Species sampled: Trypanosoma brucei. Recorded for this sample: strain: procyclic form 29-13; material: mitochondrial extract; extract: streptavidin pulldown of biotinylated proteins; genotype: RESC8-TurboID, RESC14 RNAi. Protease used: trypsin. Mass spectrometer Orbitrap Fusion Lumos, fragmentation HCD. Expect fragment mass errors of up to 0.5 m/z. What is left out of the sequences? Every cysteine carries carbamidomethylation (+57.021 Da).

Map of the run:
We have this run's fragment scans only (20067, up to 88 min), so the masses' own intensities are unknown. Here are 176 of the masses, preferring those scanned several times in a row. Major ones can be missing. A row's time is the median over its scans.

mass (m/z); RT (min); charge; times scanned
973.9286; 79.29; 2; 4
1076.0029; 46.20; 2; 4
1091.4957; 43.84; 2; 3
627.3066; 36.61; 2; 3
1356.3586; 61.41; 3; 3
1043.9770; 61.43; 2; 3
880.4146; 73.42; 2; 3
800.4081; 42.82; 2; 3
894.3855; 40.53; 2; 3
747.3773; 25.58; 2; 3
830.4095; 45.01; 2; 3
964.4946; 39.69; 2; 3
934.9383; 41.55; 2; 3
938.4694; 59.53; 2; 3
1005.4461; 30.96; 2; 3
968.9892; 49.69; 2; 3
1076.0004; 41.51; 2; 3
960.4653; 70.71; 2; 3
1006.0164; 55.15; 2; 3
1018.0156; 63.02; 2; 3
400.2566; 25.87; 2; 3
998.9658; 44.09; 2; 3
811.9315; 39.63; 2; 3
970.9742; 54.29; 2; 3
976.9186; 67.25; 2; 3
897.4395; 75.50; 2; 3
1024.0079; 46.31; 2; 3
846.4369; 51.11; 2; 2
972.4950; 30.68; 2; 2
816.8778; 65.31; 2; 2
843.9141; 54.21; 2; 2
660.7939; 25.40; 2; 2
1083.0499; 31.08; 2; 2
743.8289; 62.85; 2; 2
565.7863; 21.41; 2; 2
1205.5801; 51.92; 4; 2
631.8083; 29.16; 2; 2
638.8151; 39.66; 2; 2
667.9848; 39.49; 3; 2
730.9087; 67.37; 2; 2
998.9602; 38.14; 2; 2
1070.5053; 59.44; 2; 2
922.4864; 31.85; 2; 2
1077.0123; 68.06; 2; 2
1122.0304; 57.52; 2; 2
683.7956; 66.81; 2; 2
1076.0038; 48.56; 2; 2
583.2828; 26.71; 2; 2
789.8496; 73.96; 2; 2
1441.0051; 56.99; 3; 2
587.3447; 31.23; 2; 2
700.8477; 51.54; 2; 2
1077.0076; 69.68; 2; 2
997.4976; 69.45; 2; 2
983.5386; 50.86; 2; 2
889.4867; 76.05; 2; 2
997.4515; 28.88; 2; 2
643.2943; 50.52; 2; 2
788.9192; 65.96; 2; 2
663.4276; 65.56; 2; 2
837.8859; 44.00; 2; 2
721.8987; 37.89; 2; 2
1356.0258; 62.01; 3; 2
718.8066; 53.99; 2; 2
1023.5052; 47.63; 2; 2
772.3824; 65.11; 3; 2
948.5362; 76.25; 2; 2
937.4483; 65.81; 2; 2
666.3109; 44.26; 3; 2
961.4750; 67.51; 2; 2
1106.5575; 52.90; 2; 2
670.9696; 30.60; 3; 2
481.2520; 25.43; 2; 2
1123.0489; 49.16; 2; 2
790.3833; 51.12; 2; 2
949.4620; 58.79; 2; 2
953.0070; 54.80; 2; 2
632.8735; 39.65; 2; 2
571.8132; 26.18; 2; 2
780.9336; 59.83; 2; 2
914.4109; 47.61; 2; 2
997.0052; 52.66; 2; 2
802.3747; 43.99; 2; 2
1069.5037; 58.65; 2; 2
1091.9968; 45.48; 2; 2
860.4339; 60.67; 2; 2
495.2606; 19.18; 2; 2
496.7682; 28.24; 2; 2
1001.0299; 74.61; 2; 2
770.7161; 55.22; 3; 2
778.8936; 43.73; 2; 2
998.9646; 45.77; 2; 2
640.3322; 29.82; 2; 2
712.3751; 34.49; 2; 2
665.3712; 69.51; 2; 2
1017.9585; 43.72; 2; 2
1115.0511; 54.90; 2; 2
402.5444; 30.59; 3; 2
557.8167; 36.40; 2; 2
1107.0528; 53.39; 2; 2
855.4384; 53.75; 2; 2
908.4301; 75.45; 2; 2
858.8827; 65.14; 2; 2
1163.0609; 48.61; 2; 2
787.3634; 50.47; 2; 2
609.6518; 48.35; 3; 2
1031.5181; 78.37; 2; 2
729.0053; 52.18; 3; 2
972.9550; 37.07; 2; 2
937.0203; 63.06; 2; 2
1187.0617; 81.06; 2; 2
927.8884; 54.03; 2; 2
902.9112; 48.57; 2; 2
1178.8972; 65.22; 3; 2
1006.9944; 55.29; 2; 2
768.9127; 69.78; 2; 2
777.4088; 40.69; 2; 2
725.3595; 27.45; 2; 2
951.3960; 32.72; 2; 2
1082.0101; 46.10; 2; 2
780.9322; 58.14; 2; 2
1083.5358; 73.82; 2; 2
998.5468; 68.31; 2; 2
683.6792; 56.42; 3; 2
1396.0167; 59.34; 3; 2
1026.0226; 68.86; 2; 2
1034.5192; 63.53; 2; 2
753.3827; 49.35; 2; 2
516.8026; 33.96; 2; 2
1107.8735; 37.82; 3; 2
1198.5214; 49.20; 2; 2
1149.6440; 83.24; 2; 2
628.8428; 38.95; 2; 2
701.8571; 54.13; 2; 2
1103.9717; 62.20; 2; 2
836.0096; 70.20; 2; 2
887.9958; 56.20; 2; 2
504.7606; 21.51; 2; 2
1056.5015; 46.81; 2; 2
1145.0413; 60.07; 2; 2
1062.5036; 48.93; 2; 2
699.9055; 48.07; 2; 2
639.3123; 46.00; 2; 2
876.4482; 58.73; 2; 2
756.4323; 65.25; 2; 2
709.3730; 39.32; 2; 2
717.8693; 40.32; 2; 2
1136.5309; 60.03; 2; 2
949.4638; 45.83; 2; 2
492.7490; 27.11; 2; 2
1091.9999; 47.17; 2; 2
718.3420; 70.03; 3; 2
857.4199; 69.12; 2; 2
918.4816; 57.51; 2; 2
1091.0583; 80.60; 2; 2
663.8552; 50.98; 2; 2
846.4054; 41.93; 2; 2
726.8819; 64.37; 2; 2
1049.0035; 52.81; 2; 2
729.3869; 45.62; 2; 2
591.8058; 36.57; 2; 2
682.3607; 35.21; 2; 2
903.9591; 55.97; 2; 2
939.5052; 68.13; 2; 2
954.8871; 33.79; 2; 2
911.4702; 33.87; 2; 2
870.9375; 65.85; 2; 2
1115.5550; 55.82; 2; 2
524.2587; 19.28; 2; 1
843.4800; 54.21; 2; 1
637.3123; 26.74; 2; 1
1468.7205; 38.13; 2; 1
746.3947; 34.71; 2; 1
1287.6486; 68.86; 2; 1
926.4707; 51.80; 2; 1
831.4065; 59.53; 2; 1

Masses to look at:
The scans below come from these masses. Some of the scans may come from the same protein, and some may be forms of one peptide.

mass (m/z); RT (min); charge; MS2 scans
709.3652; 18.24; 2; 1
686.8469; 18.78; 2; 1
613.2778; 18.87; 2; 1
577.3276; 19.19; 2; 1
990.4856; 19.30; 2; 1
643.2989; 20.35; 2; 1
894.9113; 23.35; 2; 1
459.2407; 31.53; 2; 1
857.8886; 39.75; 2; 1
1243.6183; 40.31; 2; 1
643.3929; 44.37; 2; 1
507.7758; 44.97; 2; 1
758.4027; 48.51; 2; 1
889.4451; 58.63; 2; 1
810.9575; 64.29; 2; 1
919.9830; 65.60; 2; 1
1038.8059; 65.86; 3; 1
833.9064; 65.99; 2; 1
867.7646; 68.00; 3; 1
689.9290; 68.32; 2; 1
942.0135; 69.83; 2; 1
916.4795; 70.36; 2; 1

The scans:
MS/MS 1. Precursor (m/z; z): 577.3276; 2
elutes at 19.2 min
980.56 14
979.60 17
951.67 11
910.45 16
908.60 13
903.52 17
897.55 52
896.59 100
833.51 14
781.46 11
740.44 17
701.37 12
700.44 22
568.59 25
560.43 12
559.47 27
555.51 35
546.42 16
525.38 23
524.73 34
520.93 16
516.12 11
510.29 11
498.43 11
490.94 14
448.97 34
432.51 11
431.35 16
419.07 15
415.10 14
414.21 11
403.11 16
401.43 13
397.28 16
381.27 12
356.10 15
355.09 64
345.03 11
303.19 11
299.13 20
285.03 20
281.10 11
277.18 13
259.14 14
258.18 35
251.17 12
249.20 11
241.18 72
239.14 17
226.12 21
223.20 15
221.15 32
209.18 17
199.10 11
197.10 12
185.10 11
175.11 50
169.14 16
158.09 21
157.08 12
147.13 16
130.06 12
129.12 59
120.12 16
Best candidate: TRPVAQSPAAR
Conf.: 99%
Alternative assignments: nothing close
Fragment ions: y1 at 175.11, b2-NH3 at 241.18, y5++ at 251.17, b2 at 258.18, b3 at 355.09, b3 iso1 at 356.10, y4-NH3 at 397.28, y4 at 414.21, y9++ at 448.97, b5 at 525.38, prec-H2O++ at 568.59, y7 at 700.44, y7 iso1 at 701.37, b7 at 740.44, y8-H2O at 781.46, y9 at 896.59, y9 iso1 at 897.55, b9 at 908.60, b10 at 979.60, b10 iso1 at 980.56

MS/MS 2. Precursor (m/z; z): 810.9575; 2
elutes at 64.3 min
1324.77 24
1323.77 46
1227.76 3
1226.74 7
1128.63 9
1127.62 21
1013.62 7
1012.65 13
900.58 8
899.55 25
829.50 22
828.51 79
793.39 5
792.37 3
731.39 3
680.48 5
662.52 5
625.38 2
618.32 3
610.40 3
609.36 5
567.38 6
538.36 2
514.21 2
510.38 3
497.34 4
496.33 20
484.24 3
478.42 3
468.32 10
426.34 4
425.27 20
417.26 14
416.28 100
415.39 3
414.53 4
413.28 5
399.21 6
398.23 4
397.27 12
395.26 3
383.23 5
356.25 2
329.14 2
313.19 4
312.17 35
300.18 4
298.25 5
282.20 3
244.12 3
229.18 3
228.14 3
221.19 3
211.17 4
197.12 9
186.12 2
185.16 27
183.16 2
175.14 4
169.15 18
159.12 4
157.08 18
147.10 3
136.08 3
Best candidate: AIIPVDLAPLSDPGSR
Conf.: 99%
Alternative assignments: nothing close
Fragment ions: y1-H2O or a2 at 157.08, y1 at 175.14, b2 at 185.16, y2-H2O at 244.12, b3 at 298.25, b4 at 395.26, y4-NH3 at 399.21, y4 at 416.28, y4 iso1 at 417.26, y5-NH3 at 514.21, b6 at 609.36, y6 at 618.32, y13++ at 662.52, y7 at 731.39, y8 at 828.51, y8 iso1 at 829.50, y9 at 899.55, y9 iso1 at 900.58, y10 at 1012.65, y10 iso1 at 1013.62, y11 at 1127.62, y11 iso1 at 1128.63, y12 at 1226.74, y12 iso1 at 1227.76, y13 at 1323.77, y13 iso1 at 1324.77

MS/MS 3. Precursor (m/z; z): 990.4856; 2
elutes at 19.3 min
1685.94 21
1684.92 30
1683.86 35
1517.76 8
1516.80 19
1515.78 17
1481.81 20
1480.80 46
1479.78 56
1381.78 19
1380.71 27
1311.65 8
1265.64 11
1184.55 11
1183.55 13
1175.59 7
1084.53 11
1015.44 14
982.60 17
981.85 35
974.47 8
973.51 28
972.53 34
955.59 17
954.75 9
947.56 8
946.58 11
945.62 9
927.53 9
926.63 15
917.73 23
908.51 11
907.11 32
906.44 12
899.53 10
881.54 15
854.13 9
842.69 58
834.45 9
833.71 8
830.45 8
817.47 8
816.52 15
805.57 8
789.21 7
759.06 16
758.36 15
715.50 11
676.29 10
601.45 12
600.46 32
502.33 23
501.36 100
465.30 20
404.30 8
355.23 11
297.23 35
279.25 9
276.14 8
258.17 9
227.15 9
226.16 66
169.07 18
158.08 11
Best candidate: APKPAPKDDDDDDVPKEK
Conf.: 99%
Alternative assignments: nothing close
Fragment ions: b2 at 169.07, y2-H2O at 258.17, y2 at 276.14, b3-H2O at 279.25, b3 at 297.23, y3 at 404.30, b5 at 465.30, y4 at 501.36, y4 iso1 at 502.33, y5 at 600.46, y5 iso1 at 601.45, y6 at 715.50, y13++ at 758.36, b15++ at 789.21, b8 at 805.57, y7 at 830.45, y15++ at 842.69, y16++ at 906.44, b17++ at 917.73, y8 at 945.62, prec-H2O++ at 981.85, y10 at 1175.59, b12 at 1265.64, b13 at 1380.71, b13 iso1 at 1381.78, b14 at 1479.78, b14 iso1 at 1480.80, y13 at 1515.78, y13 iso1 at 1516.80, y15 at 1683.86, y15 iso1 at 1684.92

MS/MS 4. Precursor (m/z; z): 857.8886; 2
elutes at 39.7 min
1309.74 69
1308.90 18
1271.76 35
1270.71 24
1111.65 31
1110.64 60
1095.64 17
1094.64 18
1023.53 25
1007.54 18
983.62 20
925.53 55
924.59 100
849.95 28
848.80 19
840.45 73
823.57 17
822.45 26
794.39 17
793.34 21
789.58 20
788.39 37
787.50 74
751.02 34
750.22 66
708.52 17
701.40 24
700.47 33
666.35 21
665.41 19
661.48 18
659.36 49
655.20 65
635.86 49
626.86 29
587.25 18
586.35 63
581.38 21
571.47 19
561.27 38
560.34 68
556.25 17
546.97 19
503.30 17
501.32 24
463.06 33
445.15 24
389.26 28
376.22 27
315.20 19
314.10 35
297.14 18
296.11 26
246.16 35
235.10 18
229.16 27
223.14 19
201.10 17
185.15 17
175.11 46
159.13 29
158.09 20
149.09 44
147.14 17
Best candidate: [Acetyl]-SSPMCSVHSNPLGGSR
Conf.: 99%
Alternative assignments: nothing close
Fragment ions: y1-NH3 at 158.09, y1 at 175.11, b3-H2O at 296.11, b3 at 314.10, y4 at 376.22, b4 at 445.15, y9++ at 463.06, y11-H2O++ at 546.97, y6 at 586.35, y12++ at 635.86, y7 at 700.47, y14++ at 750.22, y8 at 787.50, y8 iso1 at 788.39, y15++ at 793.34, prec-H2O++ at 848.80, y9 at 924.59, y9 iso1 at 925.53, y10 at 1023.53, y11 at 1110.64, y11 iso1 at 1111.65, y12 at 1270.71

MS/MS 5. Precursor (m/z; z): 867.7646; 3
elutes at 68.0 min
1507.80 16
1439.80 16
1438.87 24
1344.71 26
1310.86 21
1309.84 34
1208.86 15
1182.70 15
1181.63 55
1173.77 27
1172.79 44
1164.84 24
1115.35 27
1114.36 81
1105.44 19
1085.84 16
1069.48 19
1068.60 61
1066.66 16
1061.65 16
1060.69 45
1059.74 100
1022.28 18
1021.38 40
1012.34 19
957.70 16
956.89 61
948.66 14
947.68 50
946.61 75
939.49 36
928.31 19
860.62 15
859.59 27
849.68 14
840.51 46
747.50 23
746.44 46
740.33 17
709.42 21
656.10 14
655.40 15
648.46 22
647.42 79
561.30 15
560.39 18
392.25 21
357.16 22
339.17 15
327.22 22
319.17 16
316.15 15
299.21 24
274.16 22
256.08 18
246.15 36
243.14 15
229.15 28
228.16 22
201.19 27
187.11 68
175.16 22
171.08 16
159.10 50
Best candidate: GESTGEEGTESVEHILSLVSASQVR
Conf.: 99%
Alternative assignments: nothing close
Fragment ions: a2 at 159.10, y1 at 175.16, b2 at 187.11, a3 at 246.15, b3-H2O at 256.08, b3 at 274.16, b4-H2O at 357.16, y5 at 560.39, y6 at 647.42, y6 iso1 at 648.46, y12++ at 655.40, y7 at 746.44, y7 iso1 at 747.50, y8 at 859.59, y8 iso1 at 860.62, y17++ at 928.31, y9 at 946.61, y9 iso1 at 947.68, y18++ at 956.89, y19++ or b20++ at 1021.38, y10 at 1059.74, y10 iso1 at 1060.69, y20++ at 1085.84, y21++ at 1114.36, y22++ or b23++ at 1164.84, y11 at 1172.79, y11 iso1 at 1173.77, y12 at 1309.84, y12 iso1 at 1310.86, y13 at 1438.87, y13 iso1 at 1439.80

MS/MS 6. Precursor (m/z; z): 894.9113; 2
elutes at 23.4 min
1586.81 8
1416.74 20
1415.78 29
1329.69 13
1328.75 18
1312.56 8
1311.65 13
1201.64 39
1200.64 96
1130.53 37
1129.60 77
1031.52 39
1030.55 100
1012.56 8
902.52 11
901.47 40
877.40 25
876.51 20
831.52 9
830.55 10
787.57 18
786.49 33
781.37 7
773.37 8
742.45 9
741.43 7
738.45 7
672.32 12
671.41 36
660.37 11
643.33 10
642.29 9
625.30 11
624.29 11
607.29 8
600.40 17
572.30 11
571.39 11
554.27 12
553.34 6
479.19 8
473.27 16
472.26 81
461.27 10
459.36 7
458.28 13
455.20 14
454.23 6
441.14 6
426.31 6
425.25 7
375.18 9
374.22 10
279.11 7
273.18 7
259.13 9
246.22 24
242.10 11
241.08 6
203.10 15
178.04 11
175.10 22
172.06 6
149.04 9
Best candidate: TTGNSQAVEDDAQPEAR
Conf.: 99%
Alternative assignments: nothing close
Fragment ions: y1 or a2 at 175.10, b2 at 203.10, b3-H2O at 242.10, y2 at 246.22, b4 at 374.22, y4-H2O at 454.23, b5 at 461.27, y4 at 472.26, y4 iso1 at 473.27, b6-H2O at 571.39, y5 at 600.40, b7-H2O at 642.29, b7-NH3 at 643.33, b7 at 660.37, y6 at 671.41, y6 iso1 at 672.32, b8-H2O at 741.43, b8-NH3 at 742.45, y7 at 786.49, y7 iso1 at 787.57, y8 at 901.47, y8 iso1 at 902.52, y9-H2O at 1012.56, y9 at 1030.55, y9 iso1 at 1031.52, y10 at 1129.60, y10 iso1 at 1130.53, y11 at 1200.64, y11 iso1 at 1201.64, y12-NH3 at 1311.65, y12-NH3 iso1 at 1312.56, y12 at 1328.75, y12 iso1 at 1329.69, y13 at 1415.78, y13 iso1 at 1416.74, y15 at 1586.81

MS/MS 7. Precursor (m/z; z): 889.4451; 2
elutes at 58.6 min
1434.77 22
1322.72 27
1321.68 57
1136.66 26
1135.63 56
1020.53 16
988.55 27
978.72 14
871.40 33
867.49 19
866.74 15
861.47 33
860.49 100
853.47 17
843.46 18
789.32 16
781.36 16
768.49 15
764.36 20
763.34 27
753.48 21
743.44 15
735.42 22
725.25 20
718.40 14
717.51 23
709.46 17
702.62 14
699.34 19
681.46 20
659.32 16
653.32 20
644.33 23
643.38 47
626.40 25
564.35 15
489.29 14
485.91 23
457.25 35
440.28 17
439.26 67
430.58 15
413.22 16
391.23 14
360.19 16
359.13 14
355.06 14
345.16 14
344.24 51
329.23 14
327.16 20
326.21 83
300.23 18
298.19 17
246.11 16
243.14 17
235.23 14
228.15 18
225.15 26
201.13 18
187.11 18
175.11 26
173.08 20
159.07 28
Best candidate: [Acetyl]-SLTLWFQPHHENAR
Conf.: 99%
Alternative assignments: nothing close
Fragment ions: immonium W at 159.07, y1 at 175.11, b2-H2O at 225.15, y2-H2O at 228.15, b2 at 243.14, y2 at 246.11, b3-H2O at 326.21, b3 at 344.24, y3 at 360.19, b4-H2O at 439.26, b4-H2O iso1 at 440.28, b4 at 457.25, y4 at 489.29, y5 at 626.40, b5 at 643.38, b5 iso1 at 644.33, y6 at 763.34, y12++ at 768.49, y7-NH3 at 843.46, y7 at 860.49, y7 iso1 at 861.47, y8 at 988.55, y9 at 1135.63, y9 iso1 at 1136.66, y10 at 1321.68, y10 iso1 at 1322.72, y11 at 1434.77

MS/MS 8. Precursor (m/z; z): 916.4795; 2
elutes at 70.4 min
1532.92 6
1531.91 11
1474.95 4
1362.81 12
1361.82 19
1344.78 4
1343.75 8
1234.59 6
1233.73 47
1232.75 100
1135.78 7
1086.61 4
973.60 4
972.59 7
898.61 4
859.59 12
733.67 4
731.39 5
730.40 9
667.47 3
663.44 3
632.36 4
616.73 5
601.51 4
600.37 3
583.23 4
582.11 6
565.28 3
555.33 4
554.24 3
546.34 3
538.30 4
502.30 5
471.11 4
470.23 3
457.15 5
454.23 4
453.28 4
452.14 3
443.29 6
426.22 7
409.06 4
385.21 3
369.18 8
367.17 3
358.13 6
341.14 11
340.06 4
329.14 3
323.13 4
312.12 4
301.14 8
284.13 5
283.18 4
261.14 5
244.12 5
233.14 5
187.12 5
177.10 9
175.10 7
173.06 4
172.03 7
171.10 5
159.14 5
Best candidate: NGEGLEPYIEEVTILR
Conf.: 99%
Alternative assignments: nothing close
Fragment ions: b2 at 172.03, y1 at 175.10, b3-H2O at 283.18, b3-NH3 at 284.13, b3 at 301.14, b4-H2O at 340.06, b4-NH3 at 341.14, b4 at 358.13, a5 at 443.29, b5-H2O at 453.28, b5-NH3 at 454.23, b5 at 471.11, y4 at 502.30, b6 at 600.37, y5 at 601.51, y6 at 730.40, y6 iso1 at 731.39, y7 at 859.59, y8 at 972.59, y9 at 1135.78, y10 at 1232.75, y10 iso1 at 1233.73, y11-H2O at 1343.75, y11 at 1361.82, y11 iso1 at 1362.81, y12 at 1474.95, y13 at 1531.91, y13 iso1 at 1532.92

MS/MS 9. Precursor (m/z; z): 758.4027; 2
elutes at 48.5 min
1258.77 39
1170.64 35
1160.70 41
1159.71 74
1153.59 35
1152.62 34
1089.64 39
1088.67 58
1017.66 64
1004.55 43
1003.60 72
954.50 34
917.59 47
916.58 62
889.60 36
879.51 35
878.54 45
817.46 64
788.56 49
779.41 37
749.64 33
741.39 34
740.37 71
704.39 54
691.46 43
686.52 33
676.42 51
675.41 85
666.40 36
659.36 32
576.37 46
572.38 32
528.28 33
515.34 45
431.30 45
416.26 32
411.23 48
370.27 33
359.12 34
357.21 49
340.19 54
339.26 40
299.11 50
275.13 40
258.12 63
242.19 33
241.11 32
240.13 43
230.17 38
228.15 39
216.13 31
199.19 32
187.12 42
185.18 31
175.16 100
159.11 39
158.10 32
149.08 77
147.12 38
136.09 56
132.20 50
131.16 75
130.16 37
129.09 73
Best candidate: QEVAATVIQSQWR
Conf.: 99%
Alternative assignments: nothing close
Fragment ions: immonium W at 159.11, y1 at 175.16, a2 at 230.17, b2-H2O at 240.13, b2 at 258.12, b3-H2O at 339.26, b3-NH3 at 340.19, b3 at 357.21, b4-NH3 at 411.23, y4 at 576.37, y5 at 704.39, prec-H2O++ at 749.64, y6 at 817.46, y7 at 916.58, y8 at 1017.66, y9 at 1088.67, y9 iso1 at 1089.64, y10 at 1159.71, y10 iso1 at 1160.70, y11 at 1258.77

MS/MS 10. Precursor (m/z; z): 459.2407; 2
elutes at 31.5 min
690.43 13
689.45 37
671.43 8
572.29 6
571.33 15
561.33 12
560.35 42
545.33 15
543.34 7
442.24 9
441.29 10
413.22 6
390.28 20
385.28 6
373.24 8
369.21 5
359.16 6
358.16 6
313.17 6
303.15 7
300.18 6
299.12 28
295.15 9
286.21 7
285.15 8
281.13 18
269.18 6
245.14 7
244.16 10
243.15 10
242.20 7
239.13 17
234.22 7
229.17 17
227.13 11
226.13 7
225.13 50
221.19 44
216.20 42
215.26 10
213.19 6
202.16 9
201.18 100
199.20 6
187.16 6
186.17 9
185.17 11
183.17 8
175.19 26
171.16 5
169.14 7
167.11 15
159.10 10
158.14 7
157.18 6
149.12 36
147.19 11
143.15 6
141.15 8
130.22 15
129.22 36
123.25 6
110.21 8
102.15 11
Best candidate: EVEQKER
Conf.: 30%
Alternative assignments: EVEGQLSR (confidence 30%)
Fragment ions, assuming the first: a1 at 102.15, y1-H2O at 157.18, y1-NH3 at 158.14, y1 at 175.19, a2 at 201.18, b2 at 229.17, b3 at 358.16, y4-NH3 at 543.34, y4 at 560.35, y4 iso1 at 561.33, y5-H2O at 671.43, y5 at 689.45, y5 iso1 at 690.43

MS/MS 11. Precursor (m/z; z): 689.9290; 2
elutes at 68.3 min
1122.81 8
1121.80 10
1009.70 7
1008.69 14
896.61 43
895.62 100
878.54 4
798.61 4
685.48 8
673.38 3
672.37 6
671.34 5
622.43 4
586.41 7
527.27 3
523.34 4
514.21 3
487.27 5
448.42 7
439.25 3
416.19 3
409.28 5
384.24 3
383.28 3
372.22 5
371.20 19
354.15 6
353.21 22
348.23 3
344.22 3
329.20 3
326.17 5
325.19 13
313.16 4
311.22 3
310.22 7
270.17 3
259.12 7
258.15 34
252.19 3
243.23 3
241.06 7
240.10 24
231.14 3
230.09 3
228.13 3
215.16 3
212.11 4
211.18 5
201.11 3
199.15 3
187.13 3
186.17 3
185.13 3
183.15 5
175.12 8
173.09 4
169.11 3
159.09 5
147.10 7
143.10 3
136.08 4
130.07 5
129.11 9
Best candidate: EQLLPLVVNVVR
Conf.: 99%
Alternative assignments: nothing close
Fragment ions: y1 at 175.12, a2 at 230.09, b2-H2O at 240.10, b2 at 258.15, b3-H2O at 353.21, b3 at 371.20, b3 iso1 at 372.22, y8++ at 448.42, y4 at 487.27, y5 at 586.41, y6 at 685.48, y7 at 798.61, y8-NH3 at 878.54, y8 at 895.62, y8 iso1 at 896.61, y9 at 1008.69, y9 iso1 at 1009.70, y10 at 1121.80, y10 iso1 at 1122.81

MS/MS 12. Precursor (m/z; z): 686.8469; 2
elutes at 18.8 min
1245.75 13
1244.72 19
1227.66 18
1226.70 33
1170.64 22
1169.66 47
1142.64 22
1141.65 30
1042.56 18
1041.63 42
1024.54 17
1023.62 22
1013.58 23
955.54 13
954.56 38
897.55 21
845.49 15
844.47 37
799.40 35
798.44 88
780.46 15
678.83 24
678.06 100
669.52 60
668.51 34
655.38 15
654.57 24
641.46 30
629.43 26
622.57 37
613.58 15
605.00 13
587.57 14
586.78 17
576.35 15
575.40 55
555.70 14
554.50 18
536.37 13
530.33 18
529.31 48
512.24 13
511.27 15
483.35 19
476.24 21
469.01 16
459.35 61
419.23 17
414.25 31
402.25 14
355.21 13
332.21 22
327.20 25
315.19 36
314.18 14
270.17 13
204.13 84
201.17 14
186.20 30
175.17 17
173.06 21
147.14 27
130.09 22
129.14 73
Best candidate: EATARPGDVGSQGK
Conf.: 99%
Alternative assignments: nothing close
Fragment ions: y1-H2O at 129.14, y1 at 147.14, y2-H2O at 186.20, b2 at 201.17, y2 at 204.13, y3-H2O at 314.18, y3-NH3 at 315.19, y3 at 332.21, b4-H2O at 355.21, y4-NH3 at 402.25, y4 at 419.23, y5 at 476.24, b5-H2O at 511.27, b5 at 529.31, b5 iso1 at 530.33, y11++ at 536.37, y6 at 575.40, y6 iso1 at 576.35, y12++ at 586.78, y13++ at 622.57, prec-H2O++ at 678.06, b8-H2O at 780.46, b8 at 798.44, b8 iso1 at 799.40, y9 at 844.47, y9 iso1 at 845.49, b9 at 897.55, b10 at 954.56, b10 iso1 at 955.54, a11 at 1013.58, b11-H2O at 1023.62, b11 at 1041.63, b11 iso1 at 1042.56, b12 at 1169.66, b12 iso1 at 1170.64, b13 at 1226.70, b13 iso1 at 1227.66

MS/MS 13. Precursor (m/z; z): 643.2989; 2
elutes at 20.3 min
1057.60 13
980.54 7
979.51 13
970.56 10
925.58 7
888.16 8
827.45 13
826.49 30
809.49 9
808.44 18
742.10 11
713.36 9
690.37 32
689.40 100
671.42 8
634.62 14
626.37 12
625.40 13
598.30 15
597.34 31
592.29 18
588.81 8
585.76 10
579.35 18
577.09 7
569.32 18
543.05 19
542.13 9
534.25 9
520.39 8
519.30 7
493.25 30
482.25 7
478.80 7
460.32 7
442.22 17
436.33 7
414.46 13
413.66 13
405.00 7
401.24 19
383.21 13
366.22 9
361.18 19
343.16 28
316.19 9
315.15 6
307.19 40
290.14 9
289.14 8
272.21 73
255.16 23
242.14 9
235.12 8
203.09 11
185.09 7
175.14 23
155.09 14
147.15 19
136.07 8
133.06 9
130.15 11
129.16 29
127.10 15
Best candidate: DSGTVHPVGECK
Conf.: 99%
Alternative assignments: nothing close
Fragment ions: y1-H2O at 129.16, y1 at 147.15, a2 at 175.14, b2-H2O at 185.09, b2 at 203.09, b3-H2O at 242.14, y2-H2O at 289.14, y2-NH3 at 290.14, y2 at 307.19, b4-H2O at 343.16, b4 at 361.18, y7++ at 413.66, y3 at 436.33, b5-H2O at 442.22, b5 at 460.32, y4 at 493.25, a6 at 569.32, b6-H2O at 579.35, y11++ at 585.76, y5 at 592.29, b6 at 597.34, b6 iso1 at 598.30, prec-H2O++ at 634.62, y6 at 689.40, y6 iso1 at 690.37, y7-H2O at 808.44, y7-H2O iso1 at 809.49, y7 at 826.49, y7 iso1 at 827.45, y8 at 925.58, b10 at 979.51, b10 iso1 at 980.54

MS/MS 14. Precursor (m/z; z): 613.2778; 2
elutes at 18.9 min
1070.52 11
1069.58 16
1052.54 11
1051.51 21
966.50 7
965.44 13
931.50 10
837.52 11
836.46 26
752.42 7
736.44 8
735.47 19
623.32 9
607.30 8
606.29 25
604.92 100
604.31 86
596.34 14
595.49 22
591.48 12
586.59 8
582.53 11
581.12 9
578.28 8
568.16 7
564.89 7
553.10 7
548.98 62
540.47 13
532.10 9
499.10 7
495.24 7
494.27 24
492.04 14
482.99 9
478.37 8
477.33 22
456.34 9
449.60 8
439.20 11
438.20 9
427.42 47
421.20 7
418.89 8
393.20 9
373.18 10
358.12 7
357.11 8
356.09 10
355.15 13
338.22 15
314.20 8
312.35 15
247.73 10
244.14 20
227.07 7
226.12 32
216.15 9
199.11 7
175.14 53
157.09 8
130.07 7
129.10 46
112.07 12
Best candidate: ENETEEYRR
Conf.: 99%
Alternative assignments: nothing close
Fragment ions: y1-H2O at 157.09, y1 at 175.14, a2 at 216.15, b2-H2O at 226.12, b2 at 244.14, y4++ at 312.35, y2-NH3 at 314.20, b3-H2O at 355.15, b3 at 373.18, y6++ at 427.42, b4-H2O at 456.34, y3-NH3 at 477.33, y3-NH3 iso1 at 478.37, y7++ at 492.04, y3 at 494.27, y3 iso1 at 495.24, y8++ at 548.98, prec-H2O++ at 604.31, y4-NH3 at 606.29, y4-NH3 iso1 at 607.30, y4 at 623.32, y5-NH3 at 735.47, y5-NH3 iso1 at 736.44, y5 at 752.42, y6-NH3 at 836.46, y6-NH3 iso1 at 837.52, y7-NH3 at 965.44, y7-NH3 iso1 at 966.50, b8 at 1051.51, b8 iso1 at 1052.54

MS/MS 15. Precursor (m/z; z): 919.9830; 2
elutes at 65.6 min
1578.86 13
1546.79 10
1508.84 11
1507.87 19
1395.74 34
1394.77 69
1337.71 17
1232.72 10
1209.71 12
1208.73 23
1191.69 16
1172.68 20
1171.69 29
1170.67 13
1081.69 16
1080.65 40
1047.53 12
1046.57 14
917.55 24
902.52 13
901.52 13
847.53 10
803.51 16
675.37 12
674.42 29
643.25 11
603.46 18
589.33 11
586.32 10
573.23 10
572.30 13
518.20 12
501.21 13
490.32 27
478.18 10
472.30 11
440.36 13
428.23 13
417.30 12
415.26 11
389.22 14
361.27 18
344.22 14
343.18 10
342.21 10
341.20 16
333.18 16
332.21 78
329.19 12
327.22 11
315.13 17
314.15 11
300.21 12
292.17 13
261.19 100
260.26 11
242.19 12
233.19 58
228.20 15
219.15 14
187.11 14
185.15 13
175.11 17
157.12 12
Best candidate: LFALGEQYNEALETLK
Conf.: 99%
Alternative assignments: nothing close
Fragment ions: a2 at 233.19, y2-H2O at 242.19, y2 at 260.26, b2 at 261.19, b3-H2O at 314.15, b3 at 332.21, y3-NH3 at 344.22, y3 at 361.27, a4 at 417.30, y4-H2O at 472.30, y4 at 490.32, y5-NH3 at 586.32, y5 at 603.46, y6 at 674.42, y6 iso1 at 675.37, y7 at 803.51, y8 at 917.55, y9 at 1080.65, y9 iso1 at 1081.69, y10-NH3 at 1191.69, y10 at 1208.73, y10 iso1 at 1209.71, y11 at 1337.71, y12 at 1394.77, y12 iso1 at 1395.74, y13 at 1507.87, y13 iso1 at 1508.84, y14 at 1578.86

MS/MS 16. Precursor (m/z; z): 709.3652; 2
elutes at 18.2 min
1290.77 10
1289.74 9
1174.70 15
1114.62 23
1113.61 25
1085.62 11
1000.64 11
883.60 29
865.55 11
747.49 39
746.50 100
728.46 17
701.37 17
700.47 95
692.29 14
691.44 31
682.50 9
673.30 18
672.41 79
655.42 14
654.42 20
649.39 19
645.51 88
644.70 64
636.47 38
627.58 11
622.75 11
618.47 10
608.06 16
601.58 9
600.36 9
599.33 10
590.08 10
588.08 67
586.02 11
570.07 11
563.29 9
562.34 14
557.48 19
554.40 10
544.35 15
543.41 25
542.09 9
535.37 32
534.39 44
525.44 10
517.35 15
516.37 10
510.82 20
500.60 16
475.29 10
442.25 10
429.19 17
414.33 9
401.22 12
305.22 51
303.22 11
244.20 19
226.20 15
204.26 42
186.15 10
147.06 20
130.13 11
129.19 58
Best candidate: KDGPHHPSSGLTGK
Conf.: 99%
Alternative assignments: nothing close
Fragment ions: y1-H2O at 129.19, y1 at 147.06, y2-H2O at 186.15, y2 at 204.26, b2-H2O at 226.20, b2 at 244.20, y3 at 305.22, y9++ at 442.25, y5 at 475.29, y10++ at 510.82, b5-H2O at 517.35, b11++ at 557.48, y6 at 562.34, y12++ at 588.08, b12++ at 608.06, b13++ or y13-H2O++ at 636.47, y13++ at 645.51, y7 at 649.39, b6-H2O at 654.42, b6 at 672.41, b6 iso1 at 673.30, prec-H2O++ at 700.47, y8-H2O at 728.46, y8 at 746.50, y8 iso1 at 747.49, y9-H2O at 865.55, y9 at 883.60, b10 at 1000.64, a11 at 1085.62, b11 at 1113.61, y12 at 1174.70, y13 at 1289.74

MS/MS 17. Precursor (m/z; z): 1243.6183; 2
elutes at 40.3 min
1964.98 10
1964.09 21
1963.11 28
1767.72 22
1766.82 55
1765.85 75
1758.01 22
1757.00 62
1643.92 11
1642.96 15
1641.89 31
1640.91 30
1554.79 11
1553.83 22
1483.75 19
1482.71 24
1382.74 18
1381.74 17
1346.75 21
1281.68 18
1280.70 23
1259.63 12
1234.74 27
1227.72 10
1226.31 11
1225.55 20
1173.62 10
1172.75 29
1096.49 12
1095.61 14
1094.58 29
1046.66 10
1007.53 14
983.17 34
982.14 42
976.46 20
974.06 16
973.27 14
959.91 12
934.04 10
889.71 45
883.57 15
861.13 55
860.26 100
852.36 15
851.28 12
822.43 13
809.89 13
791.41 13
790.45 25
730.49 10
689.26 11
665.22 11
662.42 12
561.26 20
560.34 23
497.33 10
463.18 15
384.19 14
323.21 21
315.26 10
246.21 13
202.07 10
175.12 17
Best candidate: SNISLSQPNAQSSPVSVGATGSNQR
Conf.: 99%
Alternative assignments: nothing close
Fragment ions: y1 at 175.12, b2 at 202.07, b3 at 315.26, b4-H2O at 384.19, b5-H2O at 497.33, y6 at 662.42, b7 at 730.49, y8 at 790.45, y8 iso1 at 791.41, y9 at 889.71, y19-H2O++ at 934.04, y10 at 976.46, y12 at 1172.75, y12 iso1 at 1173.62, b12 at 1227.72, prec-H2O++ at 1234.74, y13 at 1259.63, y14 at 1346.75, y18 at 1757.00, y18 iso1 at 1758.01

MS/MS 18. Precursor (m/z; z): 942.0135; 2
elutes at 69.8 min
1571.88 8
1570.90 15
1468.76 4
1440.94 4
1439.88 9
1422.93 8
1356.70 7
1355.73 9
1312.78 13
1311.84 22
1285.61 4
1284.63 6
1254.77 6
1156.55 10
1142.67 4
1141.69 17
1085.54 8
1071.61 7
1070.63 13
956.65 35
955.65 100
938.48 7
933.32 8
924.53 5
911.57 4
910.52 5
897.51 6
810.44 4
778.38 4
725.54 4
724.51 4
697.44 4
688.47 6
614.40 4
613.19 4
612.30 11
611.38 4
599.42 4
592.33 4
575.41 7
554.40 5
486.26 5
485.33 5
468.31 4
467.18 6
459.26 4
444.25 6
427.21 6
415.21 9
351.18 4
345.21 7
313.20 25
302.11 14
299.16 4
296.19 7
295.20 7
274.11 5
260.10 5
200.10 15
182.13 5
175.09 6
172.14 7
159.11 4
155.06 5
Best candidate: QAIMQGLADPGLLTELGR
Conf.: 99%
Alternative assignments: nothing close
Fragment ions: a2 at 172.14, y1 at 175.09, b2-H2O at 182.13, b2 at 200.10, b3-H2O at 295.20, b3-NH3 at 296.19, b3 at 313.20, y3 at 345.21, b4-NH3 at 427.21, b4 at 444.25, b5-H2O at 554.40, y5 at 575.41, b6-H2O at 611.38, b6-NH3 at 612.30, b6-NH3 iso1 at 613.19, y6 at 688.47, b7-H2O at 724.51, b9-H2O at 910.52, prec-H2O++ at 933.32, y9 at 955.65, y9 iso1 at 956.65, y10 at 1070.63, y10 iso1 at 1071.61, y11 at 1141.69, y11 iso1 at 1142.67, y12 at 1254.77, y13 at 1311.84, y13 iso1 at 1312.78, y14 at 1439.88, y14 iso1 at 1440.94, y15 at 1570.90, y15 iso1 at 1571.88

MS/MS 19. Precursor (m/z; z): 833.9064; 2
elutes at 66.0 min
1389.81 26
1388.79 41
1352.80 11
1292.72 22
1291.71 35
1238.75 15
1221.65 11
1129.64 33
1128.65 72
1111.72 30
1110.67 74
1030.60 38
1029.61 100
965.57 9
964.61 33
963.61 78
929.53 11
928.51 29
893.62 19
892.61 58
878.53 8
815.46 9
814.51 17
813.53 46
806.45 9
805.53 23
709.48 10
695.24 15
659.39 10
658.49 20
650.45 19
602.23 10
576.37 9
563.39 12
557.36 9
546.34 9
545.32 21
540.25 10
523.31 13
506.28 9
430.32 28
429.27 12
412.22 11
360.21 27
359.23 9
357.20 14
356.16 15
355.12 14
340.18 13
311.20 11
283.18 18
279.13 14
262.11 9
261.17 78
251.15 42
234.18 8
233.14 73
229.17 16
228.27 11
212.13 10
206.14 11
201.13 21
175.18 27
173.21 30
Best candidate: MFPYVTDYSGFAIR
Conf.: 99%
Alternative assignments: nothing close
Fragment ions: y1 at 175.18, a2 at 251.15, b2-H2O at 261.17, b2 at 279.13, y3 at 359.23, y4 or y9-H2O++ at 506.28, y5-H2O at 545.32, y5 at 563.39, y6 at 650.45, y7 at 813.53, y7 iso1 at 814.51, y8 at 928.51, y8 iso1 at 929.53, y9 at 1029.61, y9 iso1 at 1030.60, y10 at 1128.65, y10 iso1 at 1129.64, y11 at 1291.71, y11 iso1 at 1292.72, y12 at 1388.79, y12 iso1 at 1389.81

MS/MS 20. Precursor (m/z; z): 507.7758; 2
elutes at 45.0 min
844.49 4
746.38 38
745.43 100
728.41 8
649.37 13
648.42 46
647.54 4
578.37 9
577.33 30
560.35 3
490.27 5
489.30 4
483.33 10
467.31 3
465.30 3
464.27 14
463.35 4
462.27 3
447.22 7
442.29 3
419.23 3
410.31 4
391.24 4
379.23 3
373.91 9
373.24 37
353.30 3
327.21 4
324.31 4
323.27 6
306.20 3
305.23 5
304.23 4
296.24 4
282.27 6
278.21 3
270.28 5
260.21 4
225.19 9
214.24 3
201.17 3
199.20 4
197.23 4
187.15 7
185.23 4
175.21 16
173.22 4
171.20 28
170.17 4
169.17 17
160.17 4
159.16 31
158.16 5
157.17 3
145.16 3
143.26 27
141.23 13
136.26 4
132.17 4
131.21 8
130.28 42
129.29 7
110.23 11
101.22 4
Best candidate: GLVPALCER
Conf.: 99%
Alternative assignments: nothing close
Fragment ions: a2 at 143.26, y1-H2O at 157.17, y1-NH3 at 158.16, b2 at 171.20, y1 at 175.21, b3 at 270.28, y2 at 304.23, y6++ at 373.24, a5 at 410.31, y3-NH3 at 447.22, y3 at 464.27, y3 iso1 at 465.30, y4-NH3 at 560.35, y4 at 577.33, y4 iso1 at 578.37, y5 at 648.42, y5 iso1 at 649.37, y6-NH3 at 728.41, y6 at 745.43, y6 iso1 at 746.38, y7 at 844.49

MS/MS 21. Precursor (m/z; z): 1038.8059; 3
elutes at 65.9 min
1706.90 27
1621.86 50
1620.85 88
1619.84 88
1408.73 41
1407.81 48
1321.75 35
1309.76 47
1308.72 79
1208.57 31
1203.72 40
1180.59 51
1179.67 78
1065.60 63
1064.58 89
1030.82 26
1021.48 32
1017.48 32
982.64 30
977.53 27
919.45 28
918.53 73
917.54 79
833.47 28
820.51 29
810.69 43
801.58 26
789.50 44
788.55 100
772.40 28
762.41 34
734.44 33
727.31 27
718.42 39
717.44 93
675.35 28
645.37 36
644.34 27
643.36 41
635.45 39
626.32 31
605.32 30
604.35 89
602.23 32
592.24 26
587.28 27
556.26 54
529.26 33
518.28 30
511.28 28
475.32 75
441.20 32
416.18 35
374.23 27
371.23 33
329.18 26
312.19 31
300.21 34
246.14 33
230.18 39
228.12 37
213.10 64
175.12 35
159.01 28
Best candidate: AASADGFNPSNTGAFSPDVEDFEALETQAR
Conf.: 99%
Alternative assignments: nothing close
Fragment ions: y1 at 175.12, b3 at 230.18, y2 at 246.14, y3 at 374.23, b5 at 416.18, y4 at 475.32, y5-NH3 at 587.28, y5 at 604.35, y5 iso1 at 605.32, y6 at 717.44, y6 iso1 at 718.42, b8 at 734.44, y7 at 788.55, y7 iso1 at 789.50, y14-H2O++ at 801.58, y14++ at 810.69, y8 at 917.54, y18-H2O++ at 982.64, y9 at 1064.58, y9 iso1 at 1065.60, y10 at 1179.67, y10 iso1 at 1180.59, y11 at 1308.72, y11 iso1 at 1309.76, y24++ at 1321.75, y12 at 1407.81, y14 at 1619.84, y14 iso1 at 1620.85, y15 at 1706.90

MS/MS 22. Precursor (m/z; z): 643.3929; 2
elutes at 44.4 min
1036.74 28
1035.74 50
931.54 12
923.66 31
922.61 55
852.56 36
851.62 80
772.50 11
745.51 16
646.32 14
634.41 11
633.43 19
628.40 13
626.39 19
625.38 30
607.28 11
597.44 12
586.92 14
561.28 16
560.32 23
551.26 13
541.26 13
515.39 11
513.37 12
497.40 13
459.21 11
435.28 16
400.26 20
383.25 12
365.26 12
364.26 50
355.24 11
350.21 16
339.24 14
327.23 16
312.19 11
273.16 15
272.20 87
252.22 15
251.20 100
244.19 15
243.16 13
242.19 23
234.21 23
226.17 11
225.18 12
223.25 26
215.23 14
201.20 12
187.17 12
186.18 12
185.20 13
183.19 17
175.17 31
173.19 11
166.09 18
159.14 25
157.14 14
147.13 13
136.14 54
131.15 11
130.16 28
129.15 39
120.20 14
Best candidate: LHIAPQIIPAGR
Conf.: 99%
Alternative assignments: nothing close
Fragment ions: y1-H2O at 157.14, y1 at 175.17, a2 at 223.25, b2 at 251.20, b3 at 364.26, b3 iso1 at 365.26, y4-NH3 at 383.25, y4 at 400.26, b4 at 435.28, y5 at 513.37, y11++ at 586.92, a7 at 745.51, y8 at 851.62, y8 iso1 at 852.56, y9 at 922.61, y9 iso1 at 923.66, y10 at 1035.74, y10 iso1 at 1036.74

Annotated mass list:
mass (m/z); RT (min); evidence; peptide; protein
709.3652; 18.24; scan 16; KDGPHHPSSGLTGK; Flagellar Member 7 (Q380Z7)
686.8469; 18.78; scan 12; EATARPGDVGSQGK; Flagellar Member 7 (Q380Z7)
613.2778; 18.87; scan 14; ENETEEYRR; Elongation factor 1 gamma, putative (Q382L7)
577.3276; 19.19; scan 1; TRPVAQSPAAR; Flagellar Member 7 (Q380Z7)
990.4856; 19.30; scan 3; APKPAPKDDDDDDVPKEK; Elongation factor 1 gamma, putative (Q382L7)
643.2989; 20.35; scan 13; DSGTVHPVGECK; EFHB C-terminal EF-hand domain-containing protein (Q383S0)
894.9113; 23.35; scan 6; TTGNSQAVEDDAQPEAR; Tetratricopeptide repeat protein (Q38C06)
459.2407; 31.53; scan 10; EVEQKER (only a guess); -
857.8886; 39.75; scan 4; [Acetyl]-SSPMCSVHSNPLGGSR; EFHB C-terminal EF-hand domain-containing protein (Q383S0)
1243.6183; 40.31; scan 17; SNISLSQPNAQSSPVSVGATGSNQR; Flagellar Member 7 (Q380Z7)
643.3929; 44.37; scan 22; LHIAPQIIPAGR; EFHB C-terminal EF-hand domain-containing protein (Q383S0)
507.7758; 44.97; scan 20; GLVPALCER; ELO2
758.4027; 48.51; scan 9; QEVAATVIQSQWR; Flagellar Member 7 (Q380Z7)
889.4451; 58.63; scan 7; [Acetyl]-SLTLWFQPHHENAR; Elongation factor 1 gamma, putative (Q382L7)
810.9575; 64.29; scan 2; AIIPVDLAPLSDPGSR; Tetratricopeptide repeat protein (Q38C06)
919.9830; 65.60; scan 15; LFALGEQYNEALETLK; Tetratricopeptide repeat protein (Q38C06)
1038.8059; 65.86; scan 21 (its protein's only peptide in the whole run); AASADGFNPSNTGAFSPDVEDFEALETQAR; Immunodominant antigen (Q38A11) (rests on one peptide)
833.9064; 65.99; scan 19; MFPYVTDYSGFAIR; ELO2
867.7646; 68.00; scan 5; GESTGEEGTESVEHILSLVSASQVR; Uncharacterized protein (Q38BP8)
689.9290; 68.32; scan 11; EQLLPLVVNVVR; Tetratricopeptide repeat protein (Q38C06)
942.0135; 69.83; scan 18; QAIMQGLADPGLLTELGR; Tetratricopeptide repeat protein (Q38C06)
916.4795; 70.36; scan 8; NGEGLEPYIEEVTILR; Tetratricopeptide repeat protein (Q38C06)

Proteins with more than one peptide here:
- Scans 1, 9, 12, 16 and 17: 5 peptides of Flagellar Member 7 (Tb11.01.8650, Q380Z7). These scans cover residues 10-23, 467-480, 515-539, 586-596 and 997-1009 of its 2059 residues.
- Scans 2, 6, 8, 11, 15 and 18: 6 peptides of Tetratricopeptide repeat protein (Tb10.70.5350, Q38C06). These scans cover residues 254-270, 370-385, 529-540, 803-834 and 958-975 of its 1057 residues.
- Scans 3, 7 and 14: 3 peptides of Elongation factor 1 gamma, putative (Tb11.01.4750, Q382L7). These scans cover residues 130-143, 168-176 and 357-374 of its 532 residues.
- Scans 4, 13 and 22: 3 peptides of EFHB C-terminal EF-hand domain-containing protein (Tb11.01.1850, Q383S0). These scans cover residues 2-17, 20-31 and 166-177 of its 415 residues.
- Scans 19 and 20: 2 peptides of Fatty acid elongase 2 (ELO2, Q57UP7). These scans cover residues 1-14 and 90-98 of its 271 residues.